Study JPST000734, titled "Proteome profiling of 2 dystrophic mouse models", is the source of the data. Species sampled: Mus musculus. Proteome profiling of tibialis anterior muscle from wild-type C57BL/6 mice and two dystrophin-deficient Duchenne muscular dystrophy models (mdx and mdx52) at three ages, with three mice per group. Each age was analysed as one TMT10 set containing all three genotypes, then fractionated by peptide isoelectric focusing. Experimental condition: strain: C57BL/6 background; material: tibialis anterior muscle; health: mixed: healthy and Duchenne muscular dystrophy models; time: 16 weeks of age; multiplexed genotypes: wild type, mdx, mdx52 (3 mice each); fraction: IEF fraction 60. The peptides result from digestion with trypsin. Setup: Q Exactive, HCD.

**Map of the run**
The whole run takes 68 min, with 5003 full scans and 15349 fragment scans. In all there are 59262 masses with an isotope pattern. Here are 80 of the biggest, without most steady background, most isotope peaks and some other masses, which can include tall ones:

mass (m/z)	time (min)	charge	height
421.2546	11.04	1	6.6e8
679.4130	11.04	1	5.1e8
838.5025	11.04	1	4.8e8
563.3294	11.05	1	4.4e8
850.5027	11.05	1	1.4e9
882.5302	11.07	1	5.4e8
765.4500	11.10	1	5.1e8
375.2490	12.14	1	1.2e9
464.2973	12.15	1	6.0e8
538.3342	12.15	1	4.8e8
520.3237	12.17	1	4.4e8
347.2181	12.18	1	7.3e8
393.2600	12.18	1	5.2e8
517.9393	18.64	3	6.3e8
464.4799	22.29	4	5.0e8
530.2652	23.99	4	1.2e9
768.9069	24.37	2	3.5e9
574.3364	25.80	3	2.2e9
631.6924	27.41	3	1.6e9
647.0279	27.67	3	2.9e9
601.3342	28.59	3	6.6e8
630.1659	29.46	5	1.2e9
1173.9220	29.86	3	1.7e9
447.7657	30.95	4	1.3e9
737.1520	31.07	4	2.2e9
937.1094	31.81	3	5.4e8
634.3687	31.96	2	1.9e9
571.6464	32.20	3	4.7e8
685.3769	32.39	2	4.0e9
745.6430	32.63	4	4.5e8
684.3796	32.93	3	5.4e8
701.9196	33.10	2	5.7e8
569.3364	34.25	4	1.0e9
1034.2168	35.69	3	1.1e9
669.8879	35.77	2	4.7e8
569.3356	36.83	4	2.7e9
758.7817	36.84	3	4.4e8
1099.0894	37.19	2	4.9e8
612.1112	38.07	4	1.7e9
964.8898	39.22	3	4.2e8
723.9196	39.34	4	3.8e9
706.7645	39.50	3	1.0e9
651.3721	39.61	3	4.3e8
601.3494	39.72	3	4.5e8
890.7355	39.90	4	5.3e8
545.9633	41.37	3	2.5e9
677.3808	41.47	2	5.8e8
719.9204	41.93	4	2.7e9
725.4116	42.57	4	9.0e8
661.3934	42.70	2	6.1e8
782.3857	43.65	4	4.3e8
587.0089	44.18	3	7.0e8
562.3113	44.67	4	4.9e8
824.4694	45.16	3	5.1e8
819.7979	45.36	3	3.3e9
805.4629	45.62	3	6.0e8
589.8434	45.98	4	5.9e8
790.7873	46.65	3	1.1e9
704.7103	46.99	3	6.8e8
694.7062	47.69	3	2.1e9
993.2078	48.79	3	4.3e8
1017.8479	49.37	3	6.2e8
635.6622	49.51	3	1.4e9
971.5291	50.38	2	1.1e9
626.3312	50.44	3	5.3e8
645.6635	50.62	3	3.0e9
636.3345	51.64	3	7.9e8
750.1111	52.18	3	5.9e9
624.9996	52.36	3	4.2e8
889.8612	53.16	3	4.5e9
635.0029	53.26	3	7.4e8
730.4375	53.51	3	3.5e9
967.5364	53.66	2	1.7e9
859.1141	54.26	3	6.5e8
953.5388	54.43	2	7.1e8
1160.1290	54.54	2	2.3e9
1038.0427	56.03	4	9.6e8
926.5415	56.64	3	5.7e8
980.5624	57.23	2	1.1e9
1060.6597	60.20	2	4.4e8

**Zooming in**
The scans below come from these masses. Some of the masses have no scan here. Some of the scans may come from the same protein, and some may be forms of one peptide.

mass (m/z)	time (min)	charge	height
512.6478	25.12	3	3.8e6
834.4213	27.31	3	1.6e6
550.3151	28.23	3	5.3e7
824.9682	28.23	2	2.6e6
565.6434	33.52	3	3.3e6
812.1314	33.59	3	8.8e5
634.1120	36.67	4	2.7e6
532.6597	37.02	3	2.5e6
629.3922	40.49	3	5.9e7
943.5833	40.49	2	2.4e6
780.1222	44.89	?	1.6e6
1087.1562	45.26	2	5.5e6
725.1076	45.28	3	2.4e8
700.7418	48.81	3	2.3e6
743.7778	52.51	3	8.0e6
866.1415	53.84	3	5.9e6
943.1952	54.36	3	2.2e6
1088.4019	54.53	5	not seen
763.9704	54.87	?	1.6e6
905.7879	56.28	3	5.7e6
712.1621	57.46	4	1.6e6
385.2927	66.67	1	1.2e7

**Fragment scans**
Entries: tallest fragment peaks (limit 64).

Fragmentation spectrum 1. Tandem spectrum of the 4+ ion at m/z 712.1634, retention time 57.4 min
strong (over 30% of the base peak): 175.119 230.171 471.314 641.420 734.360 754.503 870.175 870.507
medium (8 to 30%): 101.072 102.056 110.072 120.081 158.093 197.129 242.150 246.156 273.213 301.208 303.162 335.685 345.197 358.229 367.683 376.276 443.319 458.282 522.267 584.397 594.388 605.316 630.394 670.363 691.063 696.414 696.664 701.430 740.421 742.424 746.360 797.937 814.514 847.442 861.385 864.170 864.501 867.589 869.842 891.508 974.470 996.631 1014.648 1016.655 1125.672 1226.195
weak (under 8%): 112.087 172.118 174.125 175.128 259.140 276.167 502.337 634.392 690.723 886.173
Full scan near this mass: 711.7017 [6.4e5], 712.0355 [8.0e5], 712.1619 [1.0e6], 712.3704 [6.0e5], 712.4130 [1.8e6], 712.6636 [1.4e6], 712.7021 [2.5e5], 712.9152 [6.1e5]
Marked peaks:
- Q immonium, 101.072
- E immonium, 102.056
- R-17 immonium, 112.087
- y1-17, 158.093
- y1, 175.119
- intact tag, 230.171
- y2-17, 259.140
- a1, 273.213
- y2, 276.167
- b1, 301.208
- b2, 358.229
- a3, 443.319
- b3, 471.314
- y4, 502.337
- b4, 584.397
- y5, 630.394
- b5, 641.420
- y6, 701.430
- b6, 754.503
- y7, 814.514
- b7, 867.589
- b8, 996.631
- b9, 1125.672
Peptide call: [TMT6plex]-AGLLGLLEEM[Oxidation]RDEK[TMT6plex]LAQIITR at M+2
Est. probability: 90%
Source protein: Myosin-8 (Myh8, P13542)

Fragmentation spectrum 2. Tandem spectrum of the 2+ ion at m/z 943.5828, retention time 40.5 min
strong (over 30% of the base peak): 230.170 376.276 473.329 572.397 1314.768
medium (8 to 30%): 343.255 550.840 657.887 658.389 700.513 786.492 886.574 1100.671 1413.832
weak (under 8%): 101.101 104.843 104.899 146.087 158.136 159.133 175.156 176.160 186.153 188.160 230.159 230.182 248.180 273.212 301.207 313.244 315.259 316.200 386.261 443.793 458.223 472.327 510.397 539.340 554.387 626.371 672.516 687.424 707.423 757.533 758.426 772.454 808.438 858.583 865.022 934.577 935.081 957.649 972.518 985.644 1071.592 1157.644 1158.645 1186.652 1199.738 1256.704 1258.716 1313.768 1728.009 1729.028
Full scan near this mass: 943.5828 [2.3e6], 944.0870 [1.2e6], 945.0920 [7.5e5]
Marked peaks:
- intact tag, 230.170
- a1, 315.259
- b1, 343.255
- y1, 376.276
- y2, 473.329
- b6^2, 550.840
- y3-18, 554.387
- y3, 572.397
- b8^2, 657.887
- b8^2+i, 658.389
- a2, 672.516
- y4, 687.424
- b2, 700.513
- b9^2, 707.423
- b3, 757.533
- y10^2, 772.454
- y5, 786.492
- a4, 858.583
- b4, 886.574
- precursor-18^2, 934.577
- precursor-18^2+i, 935.081
- a5, 957.649
- b5, 985.644
- b6, 1100.671
- y9, 1186.652
- b7, 1199.738
- b8, 1314.768
- b9, 1413.832
Peptide call: [TMT6plex]-IK[TMT6plex]GEVDVDVPK[TMT6plex]
Est. probability: 99%
Source protein: AHNAK nucleoprotein (Ahnak, E9Q616)

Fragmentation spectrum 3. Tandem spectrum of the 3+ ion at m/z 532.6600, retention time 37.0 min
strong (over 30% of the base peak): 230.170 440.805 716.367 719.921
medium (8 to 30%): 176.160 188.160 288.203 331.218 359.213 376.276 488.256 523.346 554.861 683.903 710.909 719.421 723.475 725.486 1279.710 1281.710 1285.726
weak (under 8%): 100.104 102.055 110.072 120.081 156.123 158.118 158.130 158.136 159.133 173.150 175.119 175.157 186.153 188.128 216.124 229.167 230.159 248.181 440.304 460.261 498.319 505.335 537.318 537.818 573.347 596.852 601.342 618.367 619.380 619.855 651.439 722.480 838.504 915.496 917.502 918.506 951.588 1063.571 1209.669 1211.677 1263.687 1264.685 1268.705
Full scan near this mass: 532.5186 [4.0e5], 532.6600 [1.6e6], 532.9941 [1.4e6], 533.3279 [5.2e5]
Marked peaks:
- E immonium, 102.055
- F immonium, 120.081
- intact tag, 230.170
- a1, 331.218
- b1, 359.213
- y1, 376.276
- y3^2, 440.805
- a2, 460.261
- b2, 488.256
- y4^2, 498.319
- y2-18, 505.335
- y2, 523.346
- b5^2, 537.318
- b5^2+i, 537.818
- y5^2, 554.861
- a3, 573.347
- b3, 601.342
- y6^2, 619.380
- b4, 716.367
Peptide call: [TMT6plex]-EELDK[TMT6plex]FK[TMT6plex]
Est. probability: 99%
Source protein: Tight junction-associated protein 1 (Tjap1, Q9DCD5)

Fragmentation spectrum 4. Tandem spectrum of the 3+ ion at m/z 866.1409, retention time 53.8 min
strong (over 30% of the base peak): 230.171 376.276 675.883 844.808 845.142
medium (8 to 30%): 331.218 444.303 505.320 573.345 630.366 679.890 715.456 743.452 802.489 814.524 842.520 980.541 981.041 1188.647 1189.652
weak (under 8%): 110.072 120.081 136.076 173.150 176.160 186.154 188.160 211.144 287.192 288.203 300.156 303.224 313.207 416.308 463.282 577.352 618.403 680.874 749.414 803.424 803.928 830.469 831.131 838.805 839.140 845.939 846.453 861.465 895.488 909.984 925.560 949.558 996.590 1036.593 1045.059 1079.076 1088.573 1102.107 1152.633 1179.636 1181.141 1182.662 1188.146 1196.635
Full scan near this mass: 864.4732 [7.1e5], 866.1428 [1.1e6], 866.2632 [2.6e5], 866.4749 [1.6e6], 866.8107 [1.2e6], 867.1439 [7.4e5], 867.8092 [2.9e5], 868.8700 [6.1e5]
Marked peaks:
- F immonium, 120.081
- intact tag, 230.171
- IEG internal, 300.156
- a1, 303.224
- b1, 331.218
- y1, 376.276
- a2, 416.308
- b2, 444.303
- y2, 505.320
- b3, 573.345
- y3, 618.403
- b4, 630.366
- y10^2, 675.883
- y4, 715.456
- b5, 743.452
- y5, 802.489
- a6, 814.524
- b6, 842.520
- precursor-64^3, 844.808
- precursor-64^3+i, 845.142
- b7-64, 925.560
- y6, 949.558
- b8-64, 996.590
- y7, 1036.593
- b10-64, 1182.662
Peptide call: [TMT6plex]-TIEGIVM[Oxidation]AADSARSFSPLEK[TMT6plex]
Est. probability: 99%
Source protein: Isoform 2 of Sarcalumenin (Srl, Q7TQ48-1) (or a close relative)

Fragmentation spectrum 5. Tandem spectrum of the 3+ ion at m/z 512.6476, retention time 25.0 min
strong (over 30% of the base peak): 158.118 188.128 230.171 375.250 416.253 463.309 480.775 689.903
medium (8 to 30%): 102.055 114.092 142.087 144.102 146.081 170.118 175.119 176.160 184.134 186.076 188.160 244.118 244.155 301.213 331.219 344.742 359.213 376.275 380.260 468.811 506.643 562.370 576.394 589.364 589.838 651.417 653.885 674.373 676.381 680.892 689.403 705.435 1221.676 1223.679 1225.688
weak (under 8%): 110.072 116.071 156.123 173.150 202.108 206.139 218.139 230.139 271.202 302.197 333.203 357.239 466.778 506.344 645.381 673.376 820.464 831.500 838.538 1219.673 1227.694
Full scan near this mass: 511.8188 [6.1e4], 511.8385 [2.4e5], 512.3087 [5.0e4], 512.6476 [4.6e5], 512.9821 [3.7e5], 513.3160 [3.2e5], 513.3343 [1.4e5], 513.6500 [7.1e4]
Marked peaks:
- E immonium, 102.055
- intact tag, 230.171
- a1, 331.219
- b1, 359.213
- y1, 376.275
- b3^2, 416.253
- y2, 463.309
- b4^2, 480.775
- precursor-18^3, 506.643
- y3, 576.394
- y6^2, 589.364
- y4, 705.435
- y5, 820.464
- b3, 831.500
Peptide call: [TMT6plex]-EK[TMT6plex]DELSK[TMT6plex]
Est. probability: 99%
Source protein: Structural maintenance of chromosomes flexible hinge domain-containing protein 1 (Smchd1, Q6P5D8)

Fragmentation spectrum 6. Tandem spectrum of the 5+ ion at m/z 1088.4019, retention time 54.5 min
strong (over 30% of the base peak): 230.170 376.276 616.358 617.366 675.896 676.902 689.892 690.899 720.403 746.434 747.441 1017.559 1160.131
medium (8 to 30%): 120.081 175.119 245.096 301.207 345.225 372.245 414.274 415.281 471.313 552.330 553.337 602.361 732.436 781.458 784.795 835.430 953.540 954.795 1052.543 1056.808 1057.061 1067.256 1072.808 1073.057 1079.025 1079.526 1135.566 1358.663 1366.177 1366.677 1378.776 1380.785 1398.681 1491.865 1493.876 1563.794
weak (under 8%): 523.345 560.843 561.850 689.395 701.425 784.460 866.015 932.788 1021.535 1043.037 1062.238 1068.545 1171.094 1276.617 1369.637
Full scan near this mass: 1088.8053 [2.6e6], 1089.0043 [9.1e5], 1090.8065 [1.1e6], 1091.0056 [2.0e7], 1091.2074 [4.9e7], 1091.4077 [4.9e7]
Marked peaks: nothing assigned
Peptide call: no confident match

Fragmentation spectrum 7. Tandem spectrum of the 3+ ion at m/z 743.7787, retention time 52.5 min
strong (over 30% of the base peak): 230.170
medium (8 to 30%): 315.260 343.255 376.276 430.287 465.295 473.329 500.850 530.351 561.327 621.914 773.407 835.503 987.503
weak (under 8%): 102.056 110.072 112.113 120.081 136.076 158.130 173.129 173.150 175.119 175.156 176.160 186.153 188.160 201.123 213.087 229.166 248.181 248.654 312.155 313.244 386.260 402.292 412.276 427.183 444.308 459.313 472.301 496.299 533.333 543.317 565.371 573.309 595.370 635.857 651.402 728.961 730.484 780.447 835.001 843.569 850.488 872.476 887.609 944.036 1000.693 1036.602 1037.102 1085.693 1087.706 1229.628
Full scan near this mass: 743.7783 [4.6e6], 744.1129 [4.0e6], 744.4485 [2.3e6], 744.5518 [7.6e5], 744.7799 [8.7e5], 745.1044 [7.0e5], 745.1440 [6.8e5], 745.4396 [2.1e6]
Marked peaks:
- E immonium, 102.056
- PD internal, 213.087
- intact tag, 230.170
- PDV internal, 312.155
- a1, 315.260
- b1, 343.255
- y1, 376.276
- a2, 402.292
- b2-18, 412.276
- PDVD internal, 427.183
- b2, 430.287
- y4^2, 444.308
- y2, 473.329
- y5^2, 500.850
- y3, 530.351
- a3, 533.333
- b3-18, 543.317
- b3, 561.327
- y6^2, 565.371
- y7^2, 621.914
- y9^2, 728.961
- b5, 773.407
- y11^2, 835.001
- y11^2+i, 835.503
- b11^2, 850.488
- b6, 872.476
- y4, 887.609
- y13^2, 944.036
- b7, 987.503
- y5, 1000.693
- b9, 1229.628
Peptide call: [TMT6plex]-ISMPDVDLELK[TMT6plex]GPK[TMT6plex]
Est. probability: 99%
Source protein: AHNAK nucleoprotein (Ahnak, E9Q616)

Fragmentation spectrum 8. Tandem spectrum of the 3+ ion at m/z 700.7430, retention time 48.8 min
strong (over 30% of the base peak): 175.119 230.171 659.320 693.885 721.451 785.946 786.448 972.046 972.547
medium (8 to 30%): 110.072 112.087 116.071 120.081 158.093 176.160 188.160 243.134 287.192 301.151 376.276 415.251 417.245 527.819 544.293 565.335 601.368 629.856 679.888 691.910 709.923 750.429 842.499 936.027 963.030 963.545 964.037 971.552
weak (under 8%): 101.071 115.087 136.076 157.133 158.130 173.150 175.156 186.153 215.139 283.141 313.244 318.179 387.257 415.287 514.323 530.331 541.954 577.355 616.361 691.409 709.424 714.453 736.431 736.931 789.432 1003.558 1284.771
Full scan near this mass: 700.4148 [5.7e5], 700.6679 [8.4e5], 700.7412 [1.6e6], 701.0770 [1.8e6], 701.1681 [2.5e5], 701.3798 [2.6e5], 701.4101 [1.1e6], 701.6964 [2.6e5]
Marked peaks:
- Q immonium, 101.071
- R-17 immonium, 112.087
- y1-17, 158.093
- y1, 175.119
- VE[Methyl]-28 internal, 215.139
- intact tag, 230.171
- VE[Methyl] internal, 243.134
- b1, 287.192
- y2-17, 301.151
- y2, 318.179
- a2, 387.257
- b2, 415.251
- y3, 417.245
- y4, 530.331
- b3, 544.293
- b6^2, 565.335
- y5, 601.368
- b7^2, 629.856
- b4, 659.320
- b8^2, 693.885
- y6, 714.453
- y10^2, 721.451
- b9^2, 750.429
- b10^2, 785.946
- b10^2+i, 786.448
- b13^2, 963.545
- y8, 971.552
Peptide call: [TMT6plex]-GQEDLK[TMT6plex]EQLAIVE[Methyl]R
Est. probability: 90%
Source protein: Myosin-8 (Myh8, P13542) (or a close relative)

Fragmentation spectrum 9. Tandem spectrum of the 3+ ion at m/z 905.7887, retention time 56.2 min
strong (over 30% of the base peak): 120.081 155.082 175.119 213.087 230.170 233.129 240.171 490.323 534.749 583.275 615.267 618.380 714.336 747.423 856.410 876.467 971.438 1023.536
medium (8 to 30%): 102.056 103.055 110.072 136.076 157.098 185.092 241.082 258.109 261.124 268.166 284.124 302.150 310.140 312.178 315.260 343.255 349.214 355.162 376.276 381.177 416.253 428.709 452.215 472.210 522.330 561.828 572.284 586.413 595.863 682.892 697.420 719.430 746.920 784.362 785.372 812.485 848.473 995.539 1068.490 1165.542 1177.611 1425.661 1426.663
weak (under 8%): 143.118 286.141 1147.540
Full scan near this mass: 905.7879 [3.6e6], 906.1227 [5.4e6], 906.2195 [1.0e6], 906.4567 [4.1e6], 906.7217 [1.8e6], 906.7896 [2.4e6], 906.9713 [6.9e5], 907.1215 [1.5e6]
Marked peaks:
- E immonium, 102.056
- H immonium, 110.072
- F immonium, 120.081
- Y immonium, 136.076
- PG internal, 155.082
- y1, 175.119
- PD-28 internal, 185.092
- PD internal, 213.087
- intact tag, 230.170
- PY-28 internal, 233.129
- QE internal, 258.109
- PY internal, 261.124
- PGI internal, 268.166
- PDA internal, 284.124
- FPG internal, 302.150
- PPD internal, 310.140
- y2, 312.178
- a1, 315.260
- b1, 343.255
- PDAA internal, 355.162
- PPDA internal, 381.177
- y7^2, 428.709
- PPDAA internal, 452.215
- y3, 472.210
- b2, 490.323
- y9^2, 534.749
- y10^2, 583.275
- y4, 615.267
- b3, 618.380
- y5, 714.336
- a4, 719.430
- b4, 747.423
- y6, 785.372
- a5, 848.473
- y7, 856.410
- b5, 876.467
- y8, 971.438
- a6, 995.539
- b6, 1023.536
- y9, 1068.490
- y10-18, 1147.540
- y10, 1165.542
- b8, 1177.611
- y12, 1425.661
- y12+i, 1426.663
Peptide call: [TMT6plex]-LFQEEFPGIPYPPDAAVE[Methyl]C[Carbamidomethyl]HR
Est. probability: 90%
Source protein: Hemopexin (Hpx, Q91X72)

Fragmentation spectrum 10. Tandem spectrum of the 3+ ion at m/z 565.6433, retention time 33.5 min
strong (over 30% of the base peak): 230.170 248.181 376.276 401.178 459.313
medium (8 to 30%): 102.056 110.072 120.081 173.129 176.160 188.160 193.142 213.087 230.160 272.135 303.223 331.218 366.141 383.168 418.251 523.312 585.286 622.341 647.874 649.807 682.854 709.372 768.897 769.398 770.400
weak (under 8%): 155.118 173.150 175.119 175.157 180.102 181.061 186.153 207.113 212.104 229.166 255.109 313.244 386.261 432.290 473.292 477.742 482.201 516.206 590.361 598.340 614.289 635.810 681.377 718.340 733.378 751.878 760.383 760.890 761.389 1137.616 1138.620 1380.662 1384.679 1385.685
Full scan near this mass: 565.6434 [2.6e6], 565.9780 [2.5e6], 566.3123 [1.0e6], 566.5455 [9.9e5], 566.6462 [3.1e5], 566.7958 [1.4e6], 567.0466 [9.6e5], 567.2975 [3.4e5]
Marked peaks:
- E immonium, 102.056
- F immonium, 120.081
- y1, 175.119
- intact tag, 230.170
- y2-17, 255.109
- y2, 272.135
- a1, 303.223
- b1, 331.218
- y3-18, 383.168
- y3, 401.178
- b2, 418.251
- y4, 516.206
- b7^2, 590.361
- b4, 622.341
- b8^2, 647.874
- a5, 681.377
- y10^2, 682.854
- b5, 709.372
Peptide call: [TMT6plex]-TSFGSLK[TMT6plex]DED[Dehydrated]R
Est. probability: 90%
Source protein: NADH dehydrogenase [ubiquinone] flavoprotein 1, mitochondrial (Ndufv1, Q91YT0)

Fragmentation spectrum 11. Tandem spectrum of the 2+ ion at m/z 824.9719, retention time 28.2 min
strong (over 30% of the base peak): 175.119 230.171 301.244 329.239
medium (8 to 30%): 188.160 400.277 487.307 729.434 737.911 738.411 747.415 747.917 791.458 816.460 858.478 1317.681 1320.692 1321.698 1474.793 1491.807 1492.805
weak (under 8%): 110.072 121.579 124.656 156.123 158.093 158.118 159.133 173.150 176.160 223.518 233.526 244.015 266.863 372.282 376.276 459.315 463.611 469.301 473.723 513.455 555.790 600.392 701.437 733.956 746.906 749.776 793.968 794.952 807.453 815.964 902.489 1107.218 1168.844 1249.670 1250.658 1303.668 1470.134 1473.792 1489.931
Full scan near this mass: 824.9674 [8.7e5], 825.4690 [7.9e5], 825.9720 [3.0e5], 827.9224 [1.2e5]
Marked peaks:
- y1-17, 158.093
- y1, 175.119
- intact tag, 230.171
- a1, 301.244
- b1, 329.239
- a2, 372.282
- b2, 400.277
- a3, 459.315
- b3-18, 469.301
- b3, 487.307
- b4, 600.392
- a5, 701.437
- b5, 729.434
- b10^2, 737.911
- y5, 791.458
- precursor-18^2, 815.964
- precursor-17^2, 816.460
- b6, 858.478
- y6-18, 902.489
- y9, 1249.670
- y10-17, 1303.668
- y10, 1320.692
- y10+i, 1321.698
Peptide call: [TMT6plex]-VASLEESK[TMT6plex]GDR
Est. probability: 99%
Source protein: Cytoskeleton-associated protein 4 (Ckap4, Q8BMK4)

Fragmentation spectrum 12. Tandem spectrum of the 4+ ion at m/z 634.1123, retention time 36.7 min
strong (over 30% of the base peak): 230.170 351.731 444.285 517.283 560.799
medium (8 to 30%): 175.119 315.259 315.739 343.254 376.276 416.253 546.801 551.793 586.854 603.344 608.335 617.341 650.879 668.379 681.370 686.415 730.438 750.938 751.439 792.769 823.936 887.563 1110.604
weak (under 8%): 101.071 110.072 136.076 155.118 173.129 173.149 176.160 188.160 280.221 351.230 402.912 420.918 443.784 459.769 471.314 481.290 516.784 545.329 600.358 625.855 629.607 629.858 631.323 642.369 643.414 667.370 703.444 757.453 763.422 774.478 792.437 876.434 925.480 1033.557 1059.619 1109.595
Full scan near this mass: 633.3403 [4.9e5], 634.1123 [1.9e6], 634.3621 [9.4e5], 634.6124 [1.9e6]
Marked peaks:
- Q immonium, 101.071
- y1, 175.119
- intact tag, 230.170
- b2^2, 351.731
- b3^2, 416.253
- y6^2, 444.285
- b4^2, 459.769
- b5^2, 517.283
- b6-18^2, 551.793
- b6^2, 560.799
- y9^2, 586.854
- b7-18^2, 608.335
- b7^2, 617.341
- precursor-18^4, 629.607
- precursor-17^4, 629.858
- y10-17^2, 642.369
- y10^2, 650.879
- b8^2, 681.370
- y4-17, 686.415
- y4, 703.444
- y12^2, 750.938
- y12^2+i, 751.439
- y5-17, 757.453
- y5, 774.478
- b11^2, 823.936
- y6, 887.563
- b5, 1033.557
- y8, 1059.619
Peptide call: [TMT6plex]-K[TMT6plex]DESN[Deamidated]SIQLGDLAGNK[TMT6plex]R
Est. probability: 99%
Source protein: Microtubule-associated protein (Map4, A0A0G2JFH2)

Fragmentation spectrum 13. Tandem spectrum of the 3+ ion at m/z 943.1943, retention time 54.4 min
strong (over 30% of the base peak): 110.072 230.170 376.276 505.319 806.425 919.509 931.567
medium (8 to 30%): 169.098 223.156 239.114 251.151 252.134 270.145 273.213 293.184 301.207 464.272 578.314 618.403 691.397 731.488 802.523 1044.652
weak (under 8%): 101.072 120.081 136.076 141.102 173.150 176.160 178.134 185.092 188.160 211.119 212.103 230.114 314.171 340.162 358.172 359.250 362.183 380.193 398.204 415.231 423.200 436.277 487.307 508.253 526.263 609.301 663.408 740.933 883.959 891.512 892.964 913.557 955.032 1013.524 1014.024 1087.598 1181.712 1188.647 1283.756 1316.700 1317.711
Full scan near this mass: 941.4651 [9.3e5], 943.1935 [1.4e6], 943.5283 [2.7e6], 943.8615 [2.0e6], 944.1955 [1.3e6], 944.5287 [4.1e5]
Marked peaks:
- Q immonium, 101.072
- H immonium, 110.072
- Y immonium, 136.076
- PA-28 internal, 141.102
- PA internal, 169.098
- TH-28 internal, 211.119
- TQ-18 internal, 212.103
- HI-28 internal, 223.156
- TQ internal, 230.114
- intact tag, 230.170
- TH internal, 239.114
- HI internal, 251.151
- PAT-18 internal, 252.134
- PAT internal, 270.145
- a1, 273.213
- b1, 301.207
- IEA internal, 314.171
- TTH internal, 340.162
- TQQ internal, 358.172
- y1-17, 359.250
- HIE-18 internal, 362.183
- y1, 376.276
- HIE internal, 380.193
- PATQ internal, 398.204
- a2, 436.277
- b2, 464.272
- y2-18, 487.307
- y2, 505.319
- PATQQ internal, 526.263
- b3, 578.314
- y3, 618.403
- a4, 663.408
- b4, 691.397
- y4, 731.488
- y5, 802.523
- b5, 806.425
- a6, 891.512
- y6-18, 913.557
- b6, 919.509
- y6, 931.567
- y15^2, 955.032
- b16^2, 1013.524
- b16^2+i, 1014.024
- y7, 1044.652
- b8, 1087.598
- y8, 1181.712
- b9, 1188.647
- b10, 1316.700
- b10+i, 1317.711
Peptide call: [TMT6plex]-AYNIDIPATQQTTHIEALLEK[TMT6plex]
Est. probability: 99%
Source protein: Structural maintenance of chromosomes flexible hinge domain-containing protein 1 (Smchd1, Q6P5D8)

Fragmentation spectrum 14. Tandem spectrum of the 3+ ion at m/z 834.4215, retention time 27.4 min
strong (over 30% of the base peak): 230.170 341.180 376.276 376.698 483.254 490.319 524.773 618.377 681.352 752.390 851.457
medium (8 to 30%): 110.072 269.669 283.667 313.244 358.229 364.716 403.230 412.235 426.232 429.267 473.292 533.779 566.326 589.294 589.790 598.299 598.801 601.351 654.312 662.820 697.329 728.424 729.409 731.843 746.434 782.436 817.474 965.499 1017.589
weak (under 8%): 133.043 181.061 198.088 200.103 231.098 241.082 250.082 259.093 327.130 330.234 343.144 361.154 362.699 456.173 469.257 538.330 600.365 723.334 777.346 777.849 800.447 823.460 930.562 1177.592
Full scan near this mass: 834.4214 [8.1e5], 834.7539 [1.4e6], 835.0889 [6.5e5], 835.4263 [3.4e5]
Marked peaks:
- H immonium, 110.072
- C(cam) immonium, 133.043
- AQ internal, 200.103
- intact tag, 230.170
- TE internal, 231.098
- EE-18 internal, 241.082
- EE internal, 259.093
- b3^2, 283.667
- a1, 330.234
- b4^2, 341.180
- C[Carbamidomethyl]SL-18 internal, 343.144
- b1, 358.229
- C[Carbamidomethyl]SL internal, 361.154
- y1, 376.276
- b5^2, 376.698
- b2-17, 412.235
- b6^2, 426.232
- b2, 429.267
- y2-17, 473.292
- b7^2, 483.254
- y2, 490.319
- b8-18^2, 524.773
- b8^2, 533.779
- a3, 538.330
- b3, 566.326
- b9-18^2, 589.294
- b9-17^2, 589.790
- b9^2, 598.299
- b9^2+i, 598.801
- y3-18, 600.365
- y3-17, 601.351
- y3, 618.377
- b10-17^2, 654.312
- b10^2, 662.820
- b4, 681.352
- y4-18, 728.424
- y4-17, 729.409
- y4, 746.434
- b5, 752.390
- b12-18^2, 777.346
- b12-18^2+i, 777.849
- y5-17, 800.447
- y5, 817.474
- a6, 823.460
- b6, 851.457
- y6, 930.562
- b7, 965.499
- y7, 1017.589
Peptide call: [TMT6plex]-QAHDAVNTEEC[Carbamidomethyl]SLAQQNK[TMT6plex]
Est. probability: 99%
Source protein: DmX-like protein 1 (Dmxl1, Q6PNC0)

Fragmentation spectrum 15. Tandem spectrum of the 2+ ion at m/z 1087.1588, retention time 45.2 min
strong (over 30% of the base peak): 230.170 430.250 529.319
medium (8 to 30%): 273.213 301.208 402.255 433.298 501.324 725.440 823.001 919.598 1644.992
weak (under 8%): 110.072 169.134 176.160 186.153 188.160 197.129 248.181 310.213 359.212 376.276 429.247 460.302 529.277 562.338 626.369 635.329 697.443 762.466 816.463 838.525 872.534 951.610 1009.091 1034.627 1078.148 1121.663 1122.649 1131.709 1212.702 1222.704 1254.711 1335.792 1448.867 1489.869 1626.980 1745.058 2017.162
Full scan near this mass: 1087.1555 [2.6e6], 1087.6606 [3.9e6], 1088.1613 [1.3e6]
Marked peaks:
- VP-28 internal, 169.134
- VP internal, 197.129
- intact tag, 230.170
- a1, 273.213
- b1, 301.208
- PVL internal, 310.213
- y1, 376.276
- a2, 402.255
- b2, 430.250
- y2, 433.298
- a3, 501.324
- b3, 529.319
- y3, 562.338
- b4, 626.369
- a5, 697.443
- b5, 725.440
- y11^2, 823.001
- b6, 838.525
- y12^2, 872.534
- y4, 919.598
- b7, 951.610
- y5, 1034.627
- precursor-18^2, 1078.148
- y6, 1121.663
- y7, 1222.704
- b10, 1254.711
- y8, 1335.792
- y9, 1448.867
- y11-18, 1626.980
- y11, 1644.992
Peptide call: [TMT6plex]-AEVPVLLTSDK[TMT6plex]EGK[TMT6plex]
Est. probability: 99%
Source protein: Microtubule-associated protein (Map4, A0A0G2JFH2)

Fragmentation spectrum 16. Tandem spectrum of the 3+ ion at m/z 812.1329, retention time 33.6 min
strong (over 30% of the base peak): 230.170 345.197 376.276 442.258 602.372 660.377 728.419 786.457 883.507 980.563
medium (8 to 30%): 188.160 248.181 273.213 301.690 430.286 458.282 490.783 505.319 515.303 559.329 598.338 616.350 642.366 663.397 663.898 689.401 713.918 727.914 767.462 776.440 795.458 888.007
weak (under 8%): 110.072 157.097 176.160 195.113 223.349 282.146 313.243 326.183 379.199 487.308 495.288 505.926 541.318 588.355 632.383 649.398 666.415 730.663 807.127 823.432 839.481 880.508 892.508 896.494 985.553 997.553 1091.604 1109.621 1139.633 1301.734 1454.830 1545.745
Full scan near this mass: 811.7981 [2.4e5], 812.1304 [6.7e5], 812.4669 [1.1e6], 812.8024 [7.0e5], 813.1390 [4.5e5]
Marked peaks:
- PP internal, 195.113
- intact tag, 230.170
- PPS internal, 282.146
- y3^2, 301.690
- b1, 345.197
- y1, 376.276
- PPPS internal, 379.199
- a2, 430.286
- y6^2, 442.258
- b2, 458.282
- y2-18, 487.308
- y7^2, 490.783
- y2, 505.319
- b3-18, 541.318
- b3, 559.329
- y3, 602.372
- a4, 632.383
- b4-18, 642.366
- b4, 660.377
- b8^2, 663.397
- b8^2+i, 663.898
- PPNK[TMT6plex] internal, 666.415
- y4, 689.401
- b9^2, 727.914
- b9^2+i, 728.419
- b10^2, 776.440
- y5, 786.457
- PPNK[TMT6plex]E internal, 795.458
- y11^2, 839.481
- y6, 883.507
- y12^2, 888.007
- PPNK[TMT6plex]EP internal, 892.508
- y7, 980.563
- b9, 1454.830
Peptide call: [TMT6plex]-DITTPPNK[TMT6plex]EPPPSPEK[TMT6plex]
Est. probability: 99%
Source protein: Microtubule-associated protein (Map4, A0A0G2JFH2)

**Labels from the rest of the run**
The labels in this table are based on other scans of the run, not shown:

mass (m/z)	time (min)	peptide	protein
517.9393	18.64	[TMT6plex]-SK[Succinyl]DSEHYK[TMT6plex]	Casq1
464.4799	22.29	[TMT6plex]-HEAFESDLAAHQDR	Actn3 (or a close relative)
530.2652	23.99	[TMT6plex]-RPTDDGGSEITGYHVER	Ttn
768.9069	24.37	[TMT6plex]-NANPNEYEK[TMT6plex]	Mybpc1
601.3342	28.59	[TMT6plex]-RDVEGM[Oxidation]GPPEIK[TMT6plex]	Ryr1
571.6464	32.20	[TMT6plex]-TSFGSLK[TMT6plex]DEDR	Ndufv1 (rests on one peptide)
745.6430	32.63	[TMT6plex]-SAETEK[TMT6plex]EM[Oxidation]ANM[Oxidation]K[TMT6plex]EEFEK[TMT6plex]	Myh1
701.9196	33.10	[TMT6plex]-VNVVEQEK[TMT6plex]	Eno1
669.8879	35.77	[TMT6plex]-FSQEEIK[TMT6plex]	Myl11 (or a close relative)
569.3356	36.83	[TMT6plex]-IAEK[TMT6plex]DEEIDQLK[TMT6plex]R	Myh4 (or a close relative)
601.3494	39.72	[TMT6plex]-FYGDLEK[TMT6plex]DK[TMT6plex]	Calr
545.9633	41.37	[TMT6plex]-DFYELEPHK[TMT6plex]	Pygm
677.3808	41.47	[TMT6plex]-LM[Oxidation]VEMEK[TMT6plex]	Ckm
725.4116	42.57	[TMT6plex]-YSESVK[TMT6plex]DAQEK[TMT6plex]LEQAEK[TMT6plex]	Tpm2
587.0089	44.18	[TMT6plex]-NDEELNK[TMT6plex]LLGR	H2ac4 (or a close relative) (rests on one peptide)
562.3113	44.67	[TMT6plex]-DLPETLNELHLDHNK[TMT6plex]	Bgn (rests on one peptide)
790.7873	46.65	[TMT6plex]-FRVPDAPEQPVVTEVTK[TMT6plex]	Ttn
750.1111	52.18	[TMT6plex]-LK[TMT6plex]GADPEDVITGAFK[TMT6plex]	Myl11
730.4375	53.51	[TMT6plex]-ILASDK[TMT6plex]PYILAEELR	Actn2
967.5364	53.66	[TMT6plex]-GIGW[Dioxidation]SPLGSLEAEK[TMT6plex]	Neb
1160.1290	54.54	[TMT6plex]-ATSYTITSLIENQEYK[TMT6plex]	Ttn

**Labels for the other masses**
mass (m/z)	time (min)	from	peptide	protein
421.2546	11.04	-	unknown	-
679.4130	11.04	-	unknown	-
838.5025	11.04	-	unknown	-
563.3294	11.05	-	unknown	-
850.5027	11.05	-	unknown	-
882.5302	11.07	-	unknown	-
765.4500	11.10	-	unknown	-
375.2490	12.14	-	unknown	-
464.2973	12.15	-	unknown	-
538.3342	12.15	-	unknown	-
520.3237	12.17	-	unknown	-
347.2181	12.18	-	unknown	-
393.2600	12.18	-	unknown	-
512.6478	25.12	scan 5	[TMT6plex]-EK[TMT6plex]DELSK[TMT6plex]	Smchd1
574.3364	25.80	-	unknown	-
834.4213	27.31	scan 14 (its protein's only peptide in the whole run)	[TMT6plex]-QAHDAVNTEEC[Carbamidomethyl]SLAQQNK[TMT6plex]	Dmxl1 (rests on one peptide)
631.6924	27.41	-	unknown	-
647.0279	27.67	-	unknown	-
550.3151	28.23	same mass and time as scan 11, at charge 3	[TMT6plex]-VASLEESK[TMT6plex]GDR	Ckap4
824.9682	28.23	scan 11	[TMT6plex]-VASLEESK[TMT6plex]GDR	Ckap4
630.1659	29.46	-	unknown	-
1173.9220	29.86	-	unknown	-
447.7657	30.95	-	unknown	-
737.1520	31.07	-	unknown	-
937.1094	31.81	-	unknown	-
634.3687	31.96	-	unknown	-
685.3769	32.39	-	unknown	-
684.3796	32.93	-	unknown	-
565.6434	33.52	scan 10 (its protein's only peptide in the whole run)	[TMT6plex]-TSFGSLK[TMT6plex]DED[Dehydrated]R	Ndufv1 (rests on one peptide)
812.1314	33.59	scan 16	[TMT6plex]-DITTPPNK[TMT6plex]EPPPSPEK[TMT6plex]	Map4
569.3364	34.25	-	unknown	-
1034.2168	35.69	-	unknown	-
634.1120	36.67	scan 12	[TMT6plex]-K[TMT6plex]DESN[Deamidated]SIQLGDLAGNK[TMT6plex]R	Map4
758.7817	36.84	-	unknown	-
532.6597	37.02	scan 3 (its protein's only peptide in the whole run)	[TMT6plex]-EELDK[TMT6plex]FK[TMT6plex]	Tjap1 (rests on one peptide)
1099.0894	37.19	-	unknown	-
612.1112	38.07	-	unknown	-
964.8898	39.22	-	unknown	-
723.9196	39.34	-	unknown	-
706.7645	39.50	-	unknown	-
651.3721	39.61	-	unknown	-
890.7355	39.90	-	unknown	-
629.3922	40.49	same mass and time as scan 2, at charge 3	[TMT6plex]-IK[TMT6plex]GEVDVDVPK[TMT6plex]	Ahnak
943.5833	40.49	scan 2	[TMT6plex]-IK[TMT6plex]GEVDVDVPK[TMT6plex]	Ahnak
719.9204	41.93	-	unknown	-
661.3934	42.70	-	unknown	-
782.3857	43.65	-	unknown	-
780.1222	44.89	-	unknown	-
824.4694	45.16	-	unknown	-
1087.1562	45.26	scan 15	[TMT6plex]-AEVPVLLTSDK[TMT6plex]EGK[TMT6plex]	Map4
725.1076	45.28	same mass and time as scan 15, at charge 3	[TMT6plex]-AEVPVLLTSDK[TMT6plex]EGK[TMT6plex]	Map4
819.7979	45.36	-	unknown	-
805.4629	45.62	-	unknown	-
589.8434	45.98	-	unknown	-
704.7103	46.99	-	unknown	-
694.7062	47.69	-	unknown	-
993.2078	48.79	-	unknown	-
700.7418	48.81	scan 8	[TMT6plex]-GQEDLK[TMT6plex]EQLAIVE[Methyl]R	Myh8 (or a close relative)
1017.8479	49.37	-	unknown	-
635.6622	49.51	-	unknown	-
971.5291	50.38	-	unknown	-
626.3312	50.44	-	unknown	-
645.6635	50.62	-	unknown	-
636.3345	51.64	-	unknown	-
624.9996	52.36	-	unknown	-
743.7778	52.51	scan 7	[TMT6plex]-ISMPDVDLELK[TMT6plex]GPK[TMT6plex]	Ahnak
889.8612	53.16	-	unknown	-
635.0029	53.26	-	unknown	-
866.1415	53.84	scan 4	[TMT6plex]-TIEGIVM[Oxidation]AADSARSFSPLEK[TMT6plex]	Srl (or a close relative)
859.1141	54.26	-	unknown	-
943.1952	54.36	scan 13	[TMT6plex]-AYNIDIPATQQTTHIEALLEK[TMT6plex]	Smchd1
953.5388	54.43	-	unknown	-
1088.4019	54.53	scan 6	unknown	-
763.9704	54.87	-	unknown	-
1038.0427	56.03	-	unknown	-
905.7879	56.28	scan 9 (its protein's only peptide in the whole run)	[TMT6plex]-LFQEEFPGIPYPPDAAVE[Methyl]C[Carbamidomethyl]HR	Hpx (rests on one peptide)
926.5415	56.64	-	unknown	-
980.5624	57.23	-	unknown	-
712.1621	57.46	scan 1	[TMT6plex]-AGLLGLLEEM[Oxidation]RDEK[TMT6plex]LAQIITR at M+2	Myh8
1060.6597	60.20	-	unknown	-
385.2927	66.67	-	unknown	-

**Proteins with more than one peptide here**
- Scans 1 and 8: 2 peptides of Myosin-8 (Myh8, P13542). These scans cover residues 770-790 and 1666-1679 of its 1937 residues. 1 of the peptides could also come from a close relative.
- Scans 2 and 7: 2 peptides of AHNAK nucleoprotein (Ahnak, E9Q616). These scans cover residues 2384-2394 and 4627-4640 of its 5656 residues.
- Scans 5 and 13: 2 peptides of Structural maintenance of chromosomes flexible hinge domain-containing protein 1 (Smchd1, Q6P5D8). These scans cover residues 1630-1636 and 1675-1695 of its 2007 residues.
- Scans 12, 15 and 16: 3 peptides of Microtubule-associated protein (Map4, A0A0G2JFH2). These scans cover residues 413-426, 620-636 and 1116-1131 of its 1441 residues.